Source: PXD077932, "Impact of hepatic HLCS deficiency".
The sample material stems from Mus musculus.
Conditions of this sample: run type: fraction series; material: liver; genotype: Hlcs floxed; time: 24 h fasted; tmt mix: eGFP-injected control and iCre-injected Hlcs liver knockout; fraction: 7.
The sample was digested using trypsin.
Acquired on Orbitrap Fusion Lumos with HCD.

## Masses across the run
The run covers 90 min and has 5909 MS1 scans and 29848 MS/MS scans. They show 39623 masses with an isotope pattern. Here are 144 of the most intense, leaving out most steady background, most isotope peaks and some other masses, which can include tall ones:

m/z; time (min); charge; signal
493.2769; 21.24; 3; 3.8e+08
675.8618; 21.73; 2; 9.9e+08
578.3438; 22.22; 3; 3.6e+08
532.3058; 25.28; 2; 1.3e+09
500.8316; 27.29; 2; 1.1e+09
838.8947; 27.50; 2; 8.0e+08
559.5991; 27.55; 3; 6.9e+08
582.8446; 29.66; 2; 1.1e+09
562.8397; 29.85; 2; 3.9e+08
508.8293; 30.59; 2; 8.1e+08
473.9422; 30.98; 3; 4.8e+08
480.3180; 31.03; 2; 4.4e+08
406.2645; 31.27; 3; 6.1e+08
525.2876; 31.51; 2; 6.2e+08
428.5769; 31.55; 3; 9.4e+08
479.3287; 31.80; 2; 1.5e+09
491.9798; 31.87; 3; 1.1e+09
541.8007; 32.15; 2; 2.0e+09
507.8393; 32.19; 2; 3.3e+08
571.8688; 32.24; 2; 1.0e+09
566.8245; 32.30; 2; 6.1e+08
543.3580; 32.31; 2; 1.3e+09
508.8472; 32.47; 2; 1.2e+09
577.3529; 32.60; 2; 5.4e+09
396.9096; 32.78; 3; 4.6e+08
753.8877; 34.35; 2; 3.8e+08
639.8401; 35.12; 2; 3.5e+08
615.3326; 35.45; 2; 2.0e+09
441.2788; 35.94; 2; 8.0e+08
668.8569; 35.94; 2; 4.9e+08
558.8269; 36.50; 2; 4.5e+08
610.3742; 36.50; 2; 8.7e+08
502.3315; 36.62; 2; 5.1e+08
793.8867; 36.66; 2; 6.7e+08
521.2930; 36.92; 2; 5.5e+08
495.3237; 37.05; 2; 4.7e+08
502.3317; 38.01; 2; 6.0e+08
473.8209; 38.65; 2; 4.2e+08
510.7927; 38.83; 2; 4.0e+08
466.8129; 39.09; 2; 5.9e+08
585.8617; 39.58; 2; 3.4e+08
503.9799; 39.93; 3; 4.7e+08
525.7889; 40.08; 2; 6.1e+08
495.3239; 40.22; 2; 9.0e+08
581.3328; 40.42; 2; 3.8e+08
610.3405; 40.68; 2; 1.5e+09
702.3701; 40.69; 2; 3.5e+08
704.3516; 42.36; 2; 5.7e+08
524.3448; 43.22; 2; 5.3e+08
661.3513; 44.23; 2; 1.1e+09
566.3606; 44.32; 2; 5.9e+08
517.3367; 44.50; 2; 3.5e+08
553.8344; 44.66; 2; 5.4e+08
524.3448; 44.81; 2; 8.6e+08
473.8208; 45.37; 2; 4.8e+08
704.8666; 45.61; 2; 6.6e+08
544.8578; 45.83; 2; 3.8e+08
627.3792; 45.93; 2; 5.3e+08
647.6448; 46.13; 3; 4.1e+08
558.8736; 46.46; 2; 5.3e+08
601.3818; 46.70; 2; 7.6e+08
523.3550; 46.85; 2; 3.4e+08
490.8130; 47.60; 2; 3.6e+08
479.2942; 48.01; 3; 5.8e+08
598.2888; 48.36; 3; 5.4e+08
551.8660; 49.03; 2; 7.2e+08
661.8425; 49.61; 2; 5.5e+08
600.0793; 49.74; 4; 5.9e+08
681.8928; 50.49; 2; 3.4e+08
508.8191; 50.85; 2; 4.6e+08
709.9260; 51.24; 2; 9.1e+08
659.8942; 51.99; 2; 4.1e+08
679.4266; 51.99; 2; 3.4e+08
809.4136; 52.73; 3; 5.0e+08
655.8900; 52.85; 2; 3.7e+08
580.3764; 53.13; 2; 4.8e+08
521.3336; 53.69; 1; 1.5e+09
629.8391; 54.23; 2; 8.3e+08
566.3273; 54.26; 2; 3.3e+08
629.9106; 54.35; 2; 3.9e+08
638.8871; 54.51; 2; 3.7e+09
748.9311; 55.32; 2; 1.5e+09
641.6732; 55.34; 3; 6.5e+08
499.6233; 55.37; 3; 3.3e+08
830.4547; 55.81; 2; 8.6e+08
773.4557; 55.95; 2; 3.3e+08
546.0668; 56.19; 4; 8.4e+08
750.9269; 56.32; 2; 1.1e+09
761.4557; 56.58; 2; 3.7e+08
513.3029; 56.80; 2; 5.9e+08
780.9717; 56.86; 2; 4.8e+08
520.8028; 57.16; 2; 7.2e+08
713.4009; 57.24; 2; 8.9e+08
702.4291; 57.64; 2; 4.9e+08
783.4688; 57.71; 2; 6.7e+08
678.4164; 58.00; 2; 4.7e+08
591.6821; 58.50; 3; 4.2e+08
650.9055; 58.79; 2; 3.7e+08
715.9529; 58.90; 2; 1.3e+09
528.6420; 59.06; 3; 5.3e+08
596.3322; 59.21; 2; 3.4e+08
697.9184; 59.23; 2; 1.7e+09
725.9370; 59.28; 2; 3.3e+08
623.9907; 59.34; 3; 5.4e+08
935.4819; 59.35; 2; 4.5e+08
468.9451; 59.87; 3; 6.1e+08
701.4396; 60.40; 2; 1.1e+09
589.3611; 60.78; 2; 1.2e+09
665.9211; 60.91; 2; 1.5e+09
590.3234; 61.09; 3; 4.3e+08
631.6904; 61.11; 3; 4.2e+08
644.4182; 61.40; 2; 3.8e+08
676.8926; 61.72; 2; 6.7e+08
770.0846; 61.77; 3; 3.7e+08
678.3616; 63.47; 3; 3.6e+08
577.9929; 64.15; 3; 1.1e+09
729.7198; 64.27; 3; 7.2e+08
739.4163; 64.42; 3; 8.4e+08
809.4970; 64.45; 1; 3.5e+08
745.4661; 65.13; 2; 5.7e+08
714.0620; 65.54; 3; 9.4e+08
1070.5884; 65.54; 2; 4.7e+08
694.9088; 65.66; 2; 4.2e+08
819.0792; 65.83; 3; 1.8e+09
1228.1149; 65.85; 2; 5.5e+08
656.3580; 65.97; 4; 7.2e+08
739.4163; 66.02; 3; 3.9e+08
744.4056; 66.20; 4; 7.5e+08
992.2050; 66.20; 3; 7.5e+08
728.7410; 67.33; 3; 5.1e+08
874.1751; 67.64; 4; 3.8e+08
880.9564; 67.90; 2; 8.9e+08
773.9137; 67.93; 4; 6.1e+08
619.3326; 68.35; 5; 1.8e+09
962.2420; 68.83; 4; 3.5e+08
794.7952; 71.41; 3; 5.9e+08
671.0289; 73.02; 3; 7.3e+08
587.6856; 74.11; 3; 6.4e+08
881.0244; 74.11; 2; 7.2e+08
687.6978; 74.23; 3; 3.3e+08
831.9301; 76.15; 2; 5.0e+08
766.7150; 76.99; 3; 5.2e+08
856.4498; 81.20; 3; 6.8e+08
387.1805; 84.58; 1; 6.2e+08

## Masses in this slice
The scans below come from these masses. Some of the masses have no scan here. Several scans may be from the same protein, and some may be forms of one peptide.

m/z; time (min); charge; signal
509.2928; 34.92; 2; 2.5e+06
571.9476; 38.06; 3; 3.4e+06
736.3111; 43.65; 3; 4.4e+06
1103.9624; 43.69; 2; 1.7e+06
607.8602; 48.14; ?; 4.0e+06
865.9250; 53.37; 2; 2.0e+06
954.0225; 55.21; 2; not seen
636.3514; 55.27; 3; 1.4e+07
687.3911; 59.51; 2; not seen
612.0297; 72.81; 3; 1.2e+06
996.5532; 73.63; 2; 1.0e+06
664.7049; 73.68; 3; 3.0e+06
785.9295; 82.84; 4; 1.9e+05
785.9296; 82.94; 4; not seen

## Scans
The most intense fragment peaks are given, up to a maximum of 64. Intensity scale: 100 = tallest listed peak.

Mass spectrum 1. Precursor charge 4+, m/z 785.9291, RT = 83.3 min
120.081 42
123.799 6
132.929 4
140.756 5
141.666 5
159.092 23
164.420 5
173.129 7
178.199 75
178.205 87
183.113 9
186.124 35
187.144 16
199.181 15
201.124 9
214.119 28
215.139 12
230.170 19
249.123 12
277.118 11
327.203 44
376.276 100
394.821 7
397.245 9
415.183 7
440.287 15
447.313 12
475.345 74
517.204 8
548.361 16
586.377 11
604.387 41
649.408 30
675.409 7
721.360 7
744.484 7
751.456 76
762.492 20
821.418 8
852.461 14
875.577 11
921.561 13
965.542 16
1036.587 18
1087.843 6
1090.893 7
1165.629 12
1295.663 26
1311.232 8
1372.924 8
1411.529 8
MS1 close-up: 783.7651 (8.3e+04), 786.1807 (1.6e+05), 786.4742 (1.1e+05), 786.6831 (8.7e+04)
Proposed peptides:
1. NVLIFDLGGGTFDVSILTIEDGIFEVK(tmt) (highly likely, 90%)
From: Heat shock cognate 71 kDa protein (Hspa8, P63017) (or a close relative)
Identified fragments: 120.081 [immonium F]; 173.129 [int(SI-CO)]; 183.113 [int(SI-H2O)]; 186.124 [a2]; 187.144 [int(LT-CO)]; 201.124 [int(SI)]; 214.119 [b2]; 215.139 [int(LT)]; 230.170 [tag ion]; 249.123 [int(TF)]; 277.118 [int(FE)]; 327.203 [b3]; 376.276 [y1]; 415.183 [int(IEDG)]; 440.287 [b4]; 475.345 [y2]; 586.377 [y3-H2O]; 604.387 [y3]; 751.456 [y4]; 921.561 [y6]; 1036.587 [y7]; 1165.629 [y8]

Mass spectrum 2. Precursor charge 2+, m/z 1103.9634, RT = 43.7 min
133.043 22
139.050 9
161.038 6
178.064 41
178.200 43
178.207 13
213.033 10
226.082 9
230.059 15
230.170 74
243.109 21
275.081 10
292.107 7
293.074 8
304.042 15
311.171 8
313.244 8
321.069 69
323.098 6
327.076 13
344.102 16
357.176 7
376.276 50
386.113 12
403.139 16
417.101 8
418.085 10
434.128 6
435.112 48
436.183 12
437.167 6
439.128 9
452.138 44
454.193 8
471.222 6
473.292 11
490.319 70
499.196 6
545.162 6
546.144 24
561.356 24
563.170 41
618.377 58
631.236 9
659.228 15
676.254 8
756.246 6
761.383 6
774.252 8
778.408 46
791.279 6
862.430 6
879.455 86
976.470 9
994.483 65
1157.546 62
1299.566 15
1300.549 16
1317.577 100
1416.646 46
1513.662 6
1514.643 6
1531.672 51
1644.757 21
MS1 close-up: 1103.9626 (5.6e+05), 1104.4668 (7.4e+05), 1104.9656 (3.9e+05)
Proposed peptides:
1. C(cam)C(cam)NQLDVC(cam)YDTC(cam)GANK(tmt) (almost certain, 99%)
From: Group XIIB secretory phospholipase A2-like protein (Pla2g12b, Q99P27)
Identified fragments: 133.043 [a1]; 230.170 [tag ion]; 243.109 [int(NQ)]; 275.081 [int(C(cam)N)]; 293.074 [a2]; 321.069 [b2]; 357.176 [int(QLD)]; 376.276 [y1]; 403.139 [int(C(cam)NQ)]; 417.101 [b3-H2O]; 418.085 [b3-NH3]; 435.112 [b3]; 439.128 [int(C(cam)YD)]; 471.222 [int(NQLD)]; 473.292 [y2-NH3]; 490.319 [y2]; 545.162 [b4-H2O]; 546.144 [b4-NH3]; 561.356 [y3]; 563.170 [b4]; 618.377 [y4]; 659.228 [b5-NH3]; 676.254 [b5]; 761.383 [y5-NH3]; 774.252 [b6-NH3]; 778.408 [y5]; 791.279 [b6]; 862.430 [y6-NH3]; 879.455 [y6]; 976.470 [y7-H2O]; 994.483 [y7]; 1157.546 [y8]; 1299.566 [y9-H2O]; 1300.549 [y9-NH3]; 1317.577 [y9]; 1416.646 [y10]; 1513.662 [y11-H2O]; 1514.643 [y11-NH3]; 1531.672 [y11]; 1644.757 [y12]

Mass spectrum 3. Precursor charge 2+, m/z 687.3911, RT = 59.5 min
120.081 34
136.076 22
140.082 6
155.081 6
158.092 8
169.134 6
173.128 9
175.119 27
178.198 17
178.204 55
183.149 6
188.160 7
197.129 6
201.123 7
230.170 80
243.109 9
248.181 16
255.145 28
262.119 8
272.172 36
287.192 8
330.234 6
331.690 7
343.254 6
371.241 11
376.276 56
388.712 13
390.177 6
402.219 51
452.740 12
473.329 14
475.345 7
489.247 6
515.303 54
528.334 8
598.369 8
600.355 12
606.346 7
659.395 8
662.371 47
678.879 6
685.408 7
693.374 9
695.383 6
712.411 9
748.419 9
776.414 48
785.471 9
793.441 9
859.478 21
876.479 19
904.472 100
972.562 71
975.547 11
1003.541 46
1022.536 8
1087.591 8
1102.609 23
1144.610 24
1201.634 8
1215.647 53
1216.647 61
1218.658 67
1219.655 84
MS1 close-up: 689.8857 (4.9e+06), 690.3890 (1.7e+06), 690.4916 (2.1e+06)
Proposed peptides:
1. (tmt)-GDIFNQVVPR (almost certain, 99%)
From: NAD-dependent protein deacetylase sirtuin-1 (Sirt1, Q923E4)
Identified fragments: 120.081 [immonium F]; 158.092 [y1-NH3]; 169.134 [int(VP-CO)]; 175.119 [y1]; 197.129 [int(VP)]; 230.170 [tag ion]; 243.109 [int(NQ)]; 255.145 [y2-NH3]; 262.119 [int(FN)]; 272.172 [y2]; 287.192 [b1]; 371.241 [y3]; 390.177 [int(FNQ)]; 402.219 [b2]; 489.247 [int(FNQV)]; 515.303 [b3]; 598.369 [y5]; 662.371 [b4]; 678.879 [prec-NH3 2+]; 695.383 [y6-NH3]; 712.411 [y6]; 748.419 [a5]; 776.414 [b5]; 859.478 [y7]; 876.479 [a6]; 904.472 [b6]; 972.562 [y8]; 975.547 [a7]; 1003.541 [b7]; 1087.591 [y9]; 1102.609 [b8]

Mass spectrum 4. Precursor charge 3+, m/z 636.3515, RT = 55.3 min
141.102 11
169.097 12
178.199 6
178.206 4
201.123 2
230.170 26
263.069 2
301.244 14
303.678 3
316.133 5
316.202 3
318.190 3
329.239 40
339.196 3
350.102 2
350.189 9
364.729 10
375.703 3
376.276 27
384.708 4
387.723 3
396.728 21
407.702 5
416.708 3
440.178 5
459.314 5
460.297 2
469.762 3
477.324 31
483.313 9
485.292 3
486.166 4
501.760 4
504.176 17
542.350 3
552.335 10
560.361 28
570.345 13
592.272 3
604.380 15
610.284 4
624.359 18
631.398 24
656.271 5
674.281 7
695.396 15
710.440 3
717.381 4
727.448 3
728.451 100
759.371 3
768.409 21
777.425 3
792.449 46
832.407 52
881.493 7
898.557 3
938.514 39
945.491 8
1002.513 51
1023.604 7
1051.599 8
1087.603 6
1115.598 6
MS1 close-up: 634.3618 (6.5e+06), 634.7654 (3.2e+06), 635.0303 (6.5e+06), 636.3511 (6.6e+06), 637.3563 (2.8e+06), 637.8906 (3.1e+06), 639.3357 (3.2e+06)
Proposed peptides:
1. (tmt)-VPGSM(ox)DLGIPAM(ox)TK(tmt) (almost certain, 99%)
From: Group XIIB secretory phospholipase A2-like protein (Pla2g12b, Q99P27)
Identified fragments: 141.102 [int(PA-CO)]; 169.097 [int(PA)]; 230.170 [tag ion]; 263.069 [int(M(ox)D)]; 301.244 [a1]; 303.678 [y3-H2O 2+]; 316.133 [int(PAM(ox))]; 329.239 [b1]; 339.196 [y4-H2O 2+]; 350.102 [int(SM(ox)D)]; 364.729 [y5-CH4SO 2+]; 376.276 [y1]; 387.723 [y5-H2O 2+]; 396.728 [y5 2+]; 459.314 [y2-H2O]; 460.297 [y2-NH3]; 477.324 [y2]; 483.313 [b3]; 504.176 [int(PGSM(ox)D)]; 542.350 [a4]; 552.335 [b4-H2O]; 560.361 [y3-CH4SO]; 570.345 [b4]; 624.359 [y3]; 631.398 [y4-CH4SO]; 695.396 [y4]; 717.381 [b5]; 728.451 [y5-CH4SO]; 768.409 [b6-CH4SO]; 792.449 [y5]; 832.407 [b6]; 881.493 [b7-CH4SO]; 898.557 [y7-CH4SO]; 938.514 [b8-CH4SO]; 945.491 [b7]; 1002.513 [b8]; 1051.599 [b9-CH4SO]; 1087.603 [a9]; 1115.598 [b9]

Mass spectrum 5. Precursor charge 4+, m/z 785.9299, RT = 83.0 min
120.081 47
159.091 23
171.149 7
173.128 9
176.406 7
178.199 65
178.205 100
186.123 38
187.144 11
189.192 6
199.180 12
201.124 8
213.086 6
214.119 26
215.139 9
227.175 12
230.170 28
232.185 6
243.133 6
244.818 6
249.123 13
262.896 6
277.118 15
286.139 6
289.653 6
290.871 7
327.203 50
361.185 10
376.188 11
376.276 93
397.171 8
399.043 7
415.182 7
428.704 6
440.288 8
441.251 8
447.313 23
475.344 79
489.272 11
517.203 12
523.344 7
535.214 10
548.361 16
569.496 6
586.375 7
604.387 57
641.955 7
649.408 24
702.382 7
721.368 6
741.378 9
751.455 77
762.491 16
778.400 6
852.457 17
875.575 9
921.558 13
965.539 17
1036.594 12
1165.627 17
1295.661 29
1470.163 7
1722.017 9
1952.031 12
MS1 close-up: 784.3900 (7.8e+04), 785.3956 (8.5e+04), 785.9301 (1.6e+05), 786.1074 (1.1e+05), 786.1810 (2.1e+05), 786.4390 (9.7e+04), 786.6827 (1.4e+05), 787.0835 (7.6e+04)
Same precursor as scan 1 and at about the same time. The peaks in common include scan 1's b4, y1, y2, y3, y4, y6, y7 and y8.
Proposed peptides:
1. NVLIFDLGGGTFDVSILTIEDGIFEVK(tmt) (highly likely, 90%)
From: Heat shock cognate 71 kDa protein (Hspa8, P63017) (or a close relative)
Identified fragments: 120.081 [immonium F]; 173.128 [int(SI-CO)]; 186.123 [a2]; 187.144 [int(LT-CO)]; 199.180 [int(LI-CO)]; 201.124 [int(SI)]; 214.119 [b2]; 215.139 [int(LT)]; 227.175 [int(LI)]; 230.170 [tag ion]; 243.133 [int(IE)]; 249.123 [int(TF)]; 277.118 [int(FE)]; 286.139 [int(DLG)]; 327.203 [b3]; 376.188 [int(IFD)]; 376.276 [y1]; 415.182 [int(IEDG)]; 440.288 [b4]; 475.344 [y2]; 489.272 [int(LIFD)]; 586.375 [y3-H2O]; 604.387 [y3]; 702.382 [b6]; 751.455 [y4]; 921.558 [y6]; 1036.594 [y7]; 1165.627 [y8]

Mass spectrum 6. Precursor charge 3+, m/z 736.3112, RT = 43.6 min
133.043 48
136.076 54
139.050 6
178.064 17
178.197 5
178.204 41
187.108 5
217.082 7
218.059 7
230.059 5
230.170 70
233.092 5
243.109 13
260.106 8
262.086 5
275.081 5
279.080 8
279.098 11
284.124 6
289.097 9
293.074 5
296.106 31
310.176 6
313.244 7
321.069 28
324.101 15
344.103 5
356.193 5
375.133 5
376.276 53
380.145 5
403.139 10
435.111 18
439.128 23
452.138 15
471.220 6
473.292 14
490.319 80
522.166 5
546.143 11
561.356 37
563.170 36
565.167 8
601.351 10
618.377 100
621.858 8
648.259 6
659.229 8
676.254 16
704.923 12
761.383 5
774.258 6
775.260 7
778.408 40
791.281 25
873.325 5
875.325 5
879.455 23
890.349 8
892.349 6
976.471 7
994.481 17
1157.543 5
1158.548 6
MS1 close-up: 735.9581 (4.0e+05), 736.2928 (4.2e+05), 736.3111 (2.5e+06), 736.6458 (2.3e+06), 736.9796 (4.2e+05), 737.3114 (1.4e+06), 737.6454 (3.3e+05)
The same neutral mass as scan 2, in a different charge state and at about the same time. Shared peaks include that scan's y1, y2, y3, y4, y5, y6, y7 and y8.
Proposed peptides:
1. C(cam)C(cam)NQLDVC(cam)YDTC(cam)GANK(tmt) (almost certain, 99%)
From: Group XIIB secretory phospholipase A2-like protein (Pla2g12b, Q99P27)
Identified fragments: 133.043 [a1]; 136.076 [immonium Y]; 217.082 [int(DT)]; 218.059 [int(C(cam)G)]; 230.170 [tag ion]; 243.109 [int(NQ)]; 260.106 [int(VC(cam))]; 262.086 [int(TC(cam))]; 275.081 [int(C(cam)N)]; 279.098 [int(YD)]; 289.097 [int(C(cam)GA)]; 293.074 [a2]; 296.106 [int(C(cam)Y-CO)]; 321.069 [b2]; 324.101 [int(C(cam)Y)]; 356.193 [int(NQL)]; 375.133 [int(DVC(cam))]; 376.276 [y1]; 380.145 [int(YDT)]; 403.139 [int(C(cam)NQ)]; 435.111 [b3]; 439.128 [int(C(cam)YD)]; 471.220 [int(NQLD)]; 473.292 [y2-NH3]; 490.319 [y2]; 546.143 [b4-NH3]; 561.356 [y3]; 563.170 [b4]; 601.351 [y4-NH3]; 618.377 [y4]; 648.259 [a5]; 659.229 [b5-NH3]; 676.254 [b5]; 761.383 [y5-NH3]; 774.258 [b6-NH3]; 778.408 [y5]; 791.281 [b6]; 873.325 [b7-NH3]; 879.455 [y6]; 890.349 [b7]; 976.471 [y7-H2O]; 994.481 [y7]; 1157.543 [y8]; 1158.548 [y8 iso1]

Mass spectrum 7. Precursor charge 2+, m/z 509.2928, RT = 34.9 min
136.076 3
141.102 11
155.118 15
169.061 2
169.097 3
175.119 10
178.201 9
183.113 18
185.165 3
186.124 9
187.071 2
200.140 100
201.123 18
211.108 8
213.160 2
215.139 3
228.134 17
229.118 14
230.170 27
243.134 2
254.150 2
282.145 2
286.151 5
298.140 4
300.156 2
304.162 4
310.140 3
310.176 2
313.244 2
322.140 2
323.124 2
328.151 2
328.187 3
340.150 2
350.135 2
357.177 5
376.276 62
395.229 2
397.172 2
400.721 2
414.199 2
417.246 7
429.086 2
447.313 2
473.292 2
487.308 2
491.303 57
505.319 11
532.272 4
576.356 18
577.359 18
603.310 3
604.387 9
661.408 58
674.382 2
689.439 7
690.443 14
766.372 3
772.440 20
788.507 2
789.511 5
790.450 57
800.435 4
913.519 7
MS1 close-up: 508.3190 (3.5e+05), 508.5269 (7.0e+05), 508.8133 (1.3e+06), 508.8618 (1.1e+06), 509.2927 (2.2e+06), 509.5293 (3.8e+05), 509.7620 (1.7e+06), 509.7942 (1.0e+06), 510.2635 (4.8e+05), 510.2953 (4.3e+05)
Proposed peptides:
1. NIEGIDK(tmt) (almost certain, 98%)
From: Protein phosphatase 1 regulatory subunit 7 (Ppp1r7, Q3UM45)
Identified fragments: 169.061 [int(EG-H2O)]; 187.071 [int(EG)]; 200.140 [a2]; 201.123 [int(ID-CO)]; 211.108 [b2-NH3]; 215.139 [int(IE-CO)]; 228.134 [b2]; 229.118 [int(ID)]; 230.170 [tag ion]; 243.134 [int(IE)]; 282.145 [int(IEG-H2O)]; 300.156 [int(IEG)]; 340.150 [b3-NH3]; 357.177 [b3]; 376.276 [y1]; 397.172 [b4-NH3]; 414.199 [b4]; 473.292 [y2-H2O]; 491.303 [y2]; 604.387 [y3]; 661.408 [y4]; 772.440 [y5-H2O]; 790.450 [y5]

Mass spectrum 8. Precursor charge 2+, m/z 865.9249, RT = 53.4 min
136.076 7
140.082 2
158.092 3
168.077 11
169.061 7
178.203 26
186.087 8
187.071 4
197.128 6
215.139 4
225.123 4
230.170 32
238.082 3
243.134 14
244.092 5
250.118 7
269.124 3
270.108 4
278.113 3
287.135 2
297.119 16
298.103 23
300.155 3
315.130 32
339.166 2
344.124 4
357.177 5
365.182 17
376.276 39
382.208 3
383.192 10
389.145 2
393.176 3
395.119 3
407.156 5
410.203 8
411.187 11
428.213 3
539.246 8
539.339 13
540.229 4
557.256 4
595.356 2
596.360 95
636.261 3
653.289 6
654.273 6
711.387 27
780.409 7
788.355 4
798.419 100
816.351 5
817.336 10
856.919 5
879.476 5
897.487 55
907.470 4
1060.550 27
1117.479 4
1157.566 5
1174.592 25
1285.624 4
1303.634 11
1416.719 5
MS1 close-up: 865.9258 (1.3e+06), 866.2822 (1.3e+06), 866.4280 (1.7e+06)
Proposed peptides:
1. QGELENYVSDGYK(tmt) (almost certain, 99%)
From: BAR/IMD domain-containing adapter protein 2 (Baiap2, Q8BKX1)
Identified fragments: 136.076 [immonium Y]; 158.092 [a2]; 168.077 [b2-H2O]; 169.061 [b2-NH3]; 186.087 [b2]; 187.071 [int(GE)]; 215.139 [int(EL-CO)]; 225.123 [int(EL-H2O)]; 230.170 [tag ion]; 243.134 [int(EL)]; 244.092 [int(EN)]; 250.118 [int(NY-CO)]; 278.113 [int(NY)]; 287.135 [a3]; 297.119 [b3-H2O]; 298.103 [b3-NH3]; 300.155 [int(GEL)]; 315.130 [b3]; 339.166 [int(LEN-H2O)]; 357.177 [int(LEN)]; 376.276 [y1]; 389.145 [int(ENY-H2O)]; 407.156 [int(ENY)]; 410.203 [b4-H2O]; 411.187 [b4-NH3]; 428.213 [b4]; 539.246 [b5-H2O]; 539.339 [y2]; 540.229 [b5-NH3]; 557.256 [b5]; 596.360 [y3]; 653.289 [b6-H2O]; 654.273 [b6-NH3]; 711.387 [y4]; 780.409 [y5-H2O]; 798.419 [y5]; 816.351 [b7-H2O]; 817.336 [b7-NH3]; 856.919 [prec-H2O 2+]; 879.476 [y6-H2O]; 897.487 [y6]; 1060.550 [y7]; 1117.479 [b10-H2O]; 1157.566 [y8-NH3]; 1174.592 [y8]; 1285.624 [y9-H2O]; 1303.634 [y9]; 1416.719 [y10]

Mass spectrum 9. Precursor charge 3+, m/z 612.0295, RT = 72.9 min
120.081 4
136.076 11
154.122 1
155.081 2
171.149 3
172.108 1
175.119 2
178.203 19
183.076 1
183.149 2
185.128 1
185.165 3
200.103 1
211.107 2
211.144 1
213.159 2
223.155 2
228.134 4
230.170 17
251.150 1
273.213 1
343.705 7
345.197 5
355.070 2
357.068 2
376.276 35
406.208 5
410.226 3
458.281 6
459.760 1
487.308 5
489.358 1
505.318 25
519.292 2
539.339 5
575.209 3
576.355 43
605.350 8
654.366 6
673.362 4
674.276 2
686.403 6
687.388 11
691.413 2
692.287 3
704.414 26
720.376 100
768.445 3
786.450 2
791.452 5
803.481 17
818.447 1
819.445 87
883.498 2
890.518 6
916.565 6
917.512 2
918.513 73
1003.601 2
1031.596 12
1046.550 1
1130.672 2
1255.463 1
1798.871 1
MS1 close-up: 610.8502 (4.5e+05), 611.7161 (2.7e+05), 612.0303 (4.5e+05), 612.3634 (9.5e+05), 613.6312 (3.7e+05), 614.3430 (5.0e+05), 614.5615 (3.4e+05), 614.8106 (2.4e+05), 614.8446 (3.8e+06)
Proposed peptides:
1. (tmt)-DLFDVVIVQAEK(tmt) (almost certain, 99%)
From: 5'-nucleotidase domain-containing protein 3 (Nt5dc3, Q3UHB1)
Identified fragments: 120.081 [immonium F]; 172.108 [int(QA-CO)]; 185.165 [int(VI-CO)]; 200.103 [int(QA)]; 213.159 [int(VI)]; 228.134 [int(VQ)]; 230.170 [tag ion]; 343.705 [y4-H2O 2+]; 345.197 [b1]; 376.276 [y1]; 458.281 [b2]; 487.308 [y2-H2O]; 505.318 [y2]; 576.355 [y3]; 605.350 [b3]; 686.403 [y4-H2O]; 687.388 [y4-NH3]; 704.414 [y4]; 720.376 [b4]; 786.450 [y5-NH3]; 791.452 [a5]; 803.481 [y5]; 819.445 [b5]; 890.518 [a6]; 916.565 [y6]; 918.513 [b6]; 1003.601 [a7]; 1031.596 [b7]; 1130.672 [b8]

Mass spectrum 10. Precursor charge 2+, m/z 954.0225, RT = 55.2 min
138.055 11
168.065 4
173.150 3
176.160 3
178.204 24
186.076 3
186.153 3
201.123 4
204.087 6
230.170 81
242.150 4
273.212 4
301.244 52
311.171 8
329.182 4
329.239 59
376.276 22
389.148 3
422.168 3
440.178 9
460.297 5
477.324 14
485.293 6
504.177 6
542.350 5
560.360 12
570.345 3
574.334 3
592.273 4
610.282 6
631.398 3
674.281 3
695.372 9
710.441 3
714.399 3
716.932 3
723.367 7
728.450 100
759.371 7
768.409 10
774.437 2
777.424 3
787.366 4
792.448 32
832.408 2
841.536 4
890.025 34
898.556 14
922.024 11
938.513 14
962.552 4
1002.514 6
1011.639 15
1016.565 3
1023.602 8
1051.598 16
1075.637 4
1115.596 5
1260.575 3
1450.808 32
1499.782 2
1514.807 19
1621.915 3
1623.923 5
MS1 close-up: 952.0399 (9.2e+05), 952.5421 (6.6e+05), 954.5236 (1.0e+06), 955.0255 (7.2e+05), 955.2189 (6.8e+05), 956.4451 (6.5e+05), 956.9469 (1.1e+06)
Same neutral mass as scan 4, at another charge and at about the same time. The peaks in common include scan 4's b1, b4, b6, b8, b9, y1, y2 and y5.
Proposed peptides:
1. (tmt)-VPGSM(ox)DLGIPAM(ox)TK(tmt) (almost certain, 99%)
From: Group XIIB secretory phospholipase A2-like protein (Pla2g12b, Q99P27)
Identified fragments: 230.170 [tag ion]; 301.244 [a1]; 329.239 [b1]; 376.276 [y1]; 389.148 [int(PGSM(ox))]; 460.297 [y2-NH3]; 477.324 [y2]; 504.177 [int(PGSM(ox)D)]; 542.350 [a4]; 560.360 [y3-CH4SO]; 570.345 [b4]; 631.398 [y4-CH4SO]; 728.450 [y5-CH4SO]; 768.409 [b6-CH4SO]; 774.437 [y5-H2O]; 792.448 [y5]; 832.408 [b6]; 841.536 [y6-CH4SO]; 898.556 [y7-CH4SO]; 922.024 [prec-CH4SO 2+]; 938.513 [b8-CH4SO]; 962.552 [y7]; 1002.514 [b8]; 1011.639 [y8-CH4SO]; 1051.598 [b9-CH4SO]; 1075.637 [y8]; 1115.596 [b9]; 1514.807 [y13-CH4SO]

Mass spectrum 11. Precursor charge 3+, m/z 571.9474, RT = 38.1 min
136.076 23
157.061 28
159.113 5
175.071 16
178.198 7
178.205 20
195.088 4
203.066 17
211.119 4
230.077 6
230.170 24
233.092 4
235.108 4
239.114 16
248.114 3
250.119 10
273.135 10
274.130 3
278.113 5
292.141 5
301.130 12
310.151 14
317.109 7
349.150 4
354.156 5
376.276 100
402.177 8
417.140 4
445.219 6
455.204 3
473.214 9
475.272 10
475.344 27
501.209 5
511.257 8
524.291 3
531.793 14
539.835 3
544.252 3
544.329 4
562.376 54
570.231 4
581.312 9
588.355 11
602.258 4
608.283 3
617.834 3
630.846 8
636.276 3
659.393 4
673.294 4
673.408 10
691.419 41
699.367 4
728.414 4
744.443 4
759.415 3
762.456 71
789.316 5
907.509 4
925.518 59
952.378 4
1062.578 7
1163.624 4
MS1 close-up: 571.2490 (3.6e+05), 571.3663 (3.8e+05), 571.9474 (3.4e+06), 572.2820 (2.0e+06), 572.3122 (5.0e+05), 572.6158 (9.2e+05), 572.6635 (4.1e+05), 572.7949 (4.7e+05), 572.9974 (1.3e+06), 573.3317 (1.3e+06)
Proposed peptides:
1. SDNYATHYAESVK(tmt) (almost certain, 99%)
From: Immmunoglobulin heavy chain variable region (U5JE43)
Identified fragments: 136.076 [immonium Y]; 175.071 [a2]; 203.066 [b2]; 211.119 [int(TH-CO)]; 230.077 [int(DN)]; 230.170 [tag ion]; 235.108 [int(YA)]; 239.114 [int(TH)]; 250.119 [int(NY-CO)]; 273.135 [int(HY-CO)]; 278.113 [int(NY)]; 292.141 [int(ATH-H2O)]; 301.130 [int(HY)]; 310.151 [int(ATH)]; 317.109 [b3]; 349.150 [int(NYA)]; 376.276 [y1]; 402.177 [int(THY)]; 473.214 [int(YATH)]; 475.344 [y2]; 501.209 [int(HYAE)]; 531.793 [y7 2+]; 562.376 [y3]; 617.834 [y9 2+]; 673.408 [y4-H2O]; 691.419 [y4]; 699.367 [y10 2+]; 744.443 [y5-H2O]; 762.456 [y5]; 789.316 [b7]; 907.509 [y6-H2O]; 925.518 [y6]; 952.378 [b8]; 1062.578 [y7]; 1163.624 [y8]

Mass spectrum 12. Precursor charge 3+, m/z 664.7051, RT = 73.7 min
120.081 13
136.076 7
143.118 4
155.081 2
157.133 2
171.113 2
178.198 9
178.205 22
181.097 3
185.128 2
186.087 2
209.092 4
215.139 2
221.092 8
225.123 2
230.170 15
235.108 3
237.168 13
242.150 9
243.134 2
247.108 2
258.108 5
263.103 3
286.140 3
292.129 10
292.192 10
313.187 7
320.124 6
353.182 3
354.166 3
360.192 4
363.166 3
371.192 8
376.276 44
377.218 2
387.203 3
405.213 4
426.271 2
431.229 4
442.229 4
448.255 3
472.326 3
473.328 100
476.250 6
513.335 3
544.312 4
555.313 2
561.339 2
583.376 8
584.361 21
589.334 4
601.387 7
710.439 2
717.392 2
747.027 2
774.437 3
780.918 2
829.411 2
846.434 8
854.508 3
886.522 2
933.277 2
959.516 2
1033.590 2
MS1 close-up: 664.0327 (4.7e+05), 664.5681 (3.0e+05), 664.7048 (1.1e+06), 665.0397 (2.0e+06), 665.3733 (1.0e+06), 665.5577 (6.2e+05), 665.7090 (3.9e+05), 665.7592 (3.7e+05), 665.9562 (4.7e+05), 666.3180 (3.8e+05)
Proposed peptides:
1. YGALALQEIFDGIQPK(tmt) (almost certain, 99%)
From: Exportin-2 (Cse1l, Q9ERK4)
Identified fragments: 120.081 [immonium F]; 136.076 [immonium Y]; 143.118 [int(GI-CO)]; 157.133 [int(AL-CO)]; 171.113 [int(GI)]; 185.128 [int(AL)]; 215.139 [int(EI-CO)]; 221.092 [b2]; 225.123 [int(EI-H2O)]; 230.170 [tag ion]; 235.108 [int(FD-CO)]; 237.168 [y2 2+]; 242.150 [int(LQ)]; 243.134 [int(EI)]; 258.108 [int(QE)]; 263.103 [int(FD)]; 286.140 [int(DGI)]; 292.129 [b3]; 313.187 [int(ALQ)]; 320.124 [int(FDG)]; 353.182 [int(LQE-H2O)]; 371.192 [int(LQE)]; 376.276 [y1]; 377.218 [a4]; 387.203 [b4-H2O]; 405.213 [b4]; 426.271 [int(LALQ)]; 442.229 [int(ALQE)]; 448.255 [a5]; 473.328 [y2]; 476.250 [b5]; 561.339 [a6]; 583.376 [y3-H2O]; 584.361 [y3-NH3]; 589.334 [b6]; 601.387 [y3]; 717.392 [b7]; 829.411 [b8-NH3]; 846.434 [b8]; 886.522 [y6]; 959.516 [b9]; 1033.590 [y7]

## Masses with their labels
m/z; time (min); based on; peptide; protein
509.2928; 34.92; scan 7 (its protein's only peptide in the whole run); NIEGIDK(tmt); Ppp1r7 (rests on one peptide)
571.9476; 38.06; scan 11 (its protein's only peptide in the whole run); SDNYATHYAESVK(tmt); Immmunoglobulin heavy chain variable region (U5JE43) (rests on one peptide)
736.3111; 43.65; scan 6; C(cam)C(cam)NQLDVC(cam)YDTC(cam)GANK(tmt); Pla2g12b
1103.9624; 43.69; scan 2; C(cam)C(cam)NQLDVC(cam)YDTC(cam)GANK(tmt); Pla2g12b
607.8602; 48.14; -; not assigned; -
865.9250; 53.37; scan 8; QGELENYVSDGYK(tmt); Baiap2
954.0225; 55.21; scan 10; (tmt)-VPGSM(ox)DLGIPAM(ox)TK(tmt); Pla2g12b
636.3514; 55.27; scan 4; (tmt)-VPGSM(ox)DLGIPAM(ox)TK(tmt); Pla2g12b
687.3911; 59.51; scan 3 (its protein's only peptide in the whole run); (tmt)-GDIFNQVVPR; Sirt1 (rests on one peptide)
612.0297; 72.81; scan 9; (tmt)-DLFDVVIVQAEK(tmt); Nt5dc3
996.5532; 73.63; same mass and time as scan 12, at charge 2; YGALALQEIFDGIQPK(tmt); Cse1l
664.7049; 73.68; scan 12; YGALALQEIFDGIQPK(tmt); Cse1l
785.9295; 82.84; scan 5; NVLIFDLGGGTFDVSILTIEDGIFEVK(tmt); Hspa8 (or a close relative)
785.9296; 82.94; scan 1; NVLIFDLGGGTFDVSILTIEDGIFEVK(tmt); Hspa8 (or a close relative)

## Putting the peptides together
- Scans 2, 4, 6 and 10: 2 peptides of Group XIIB secretory phospholipase A2-like protein (Pla2g12b, Q99P27). These scans cover residues 97-126 of its 195 residues.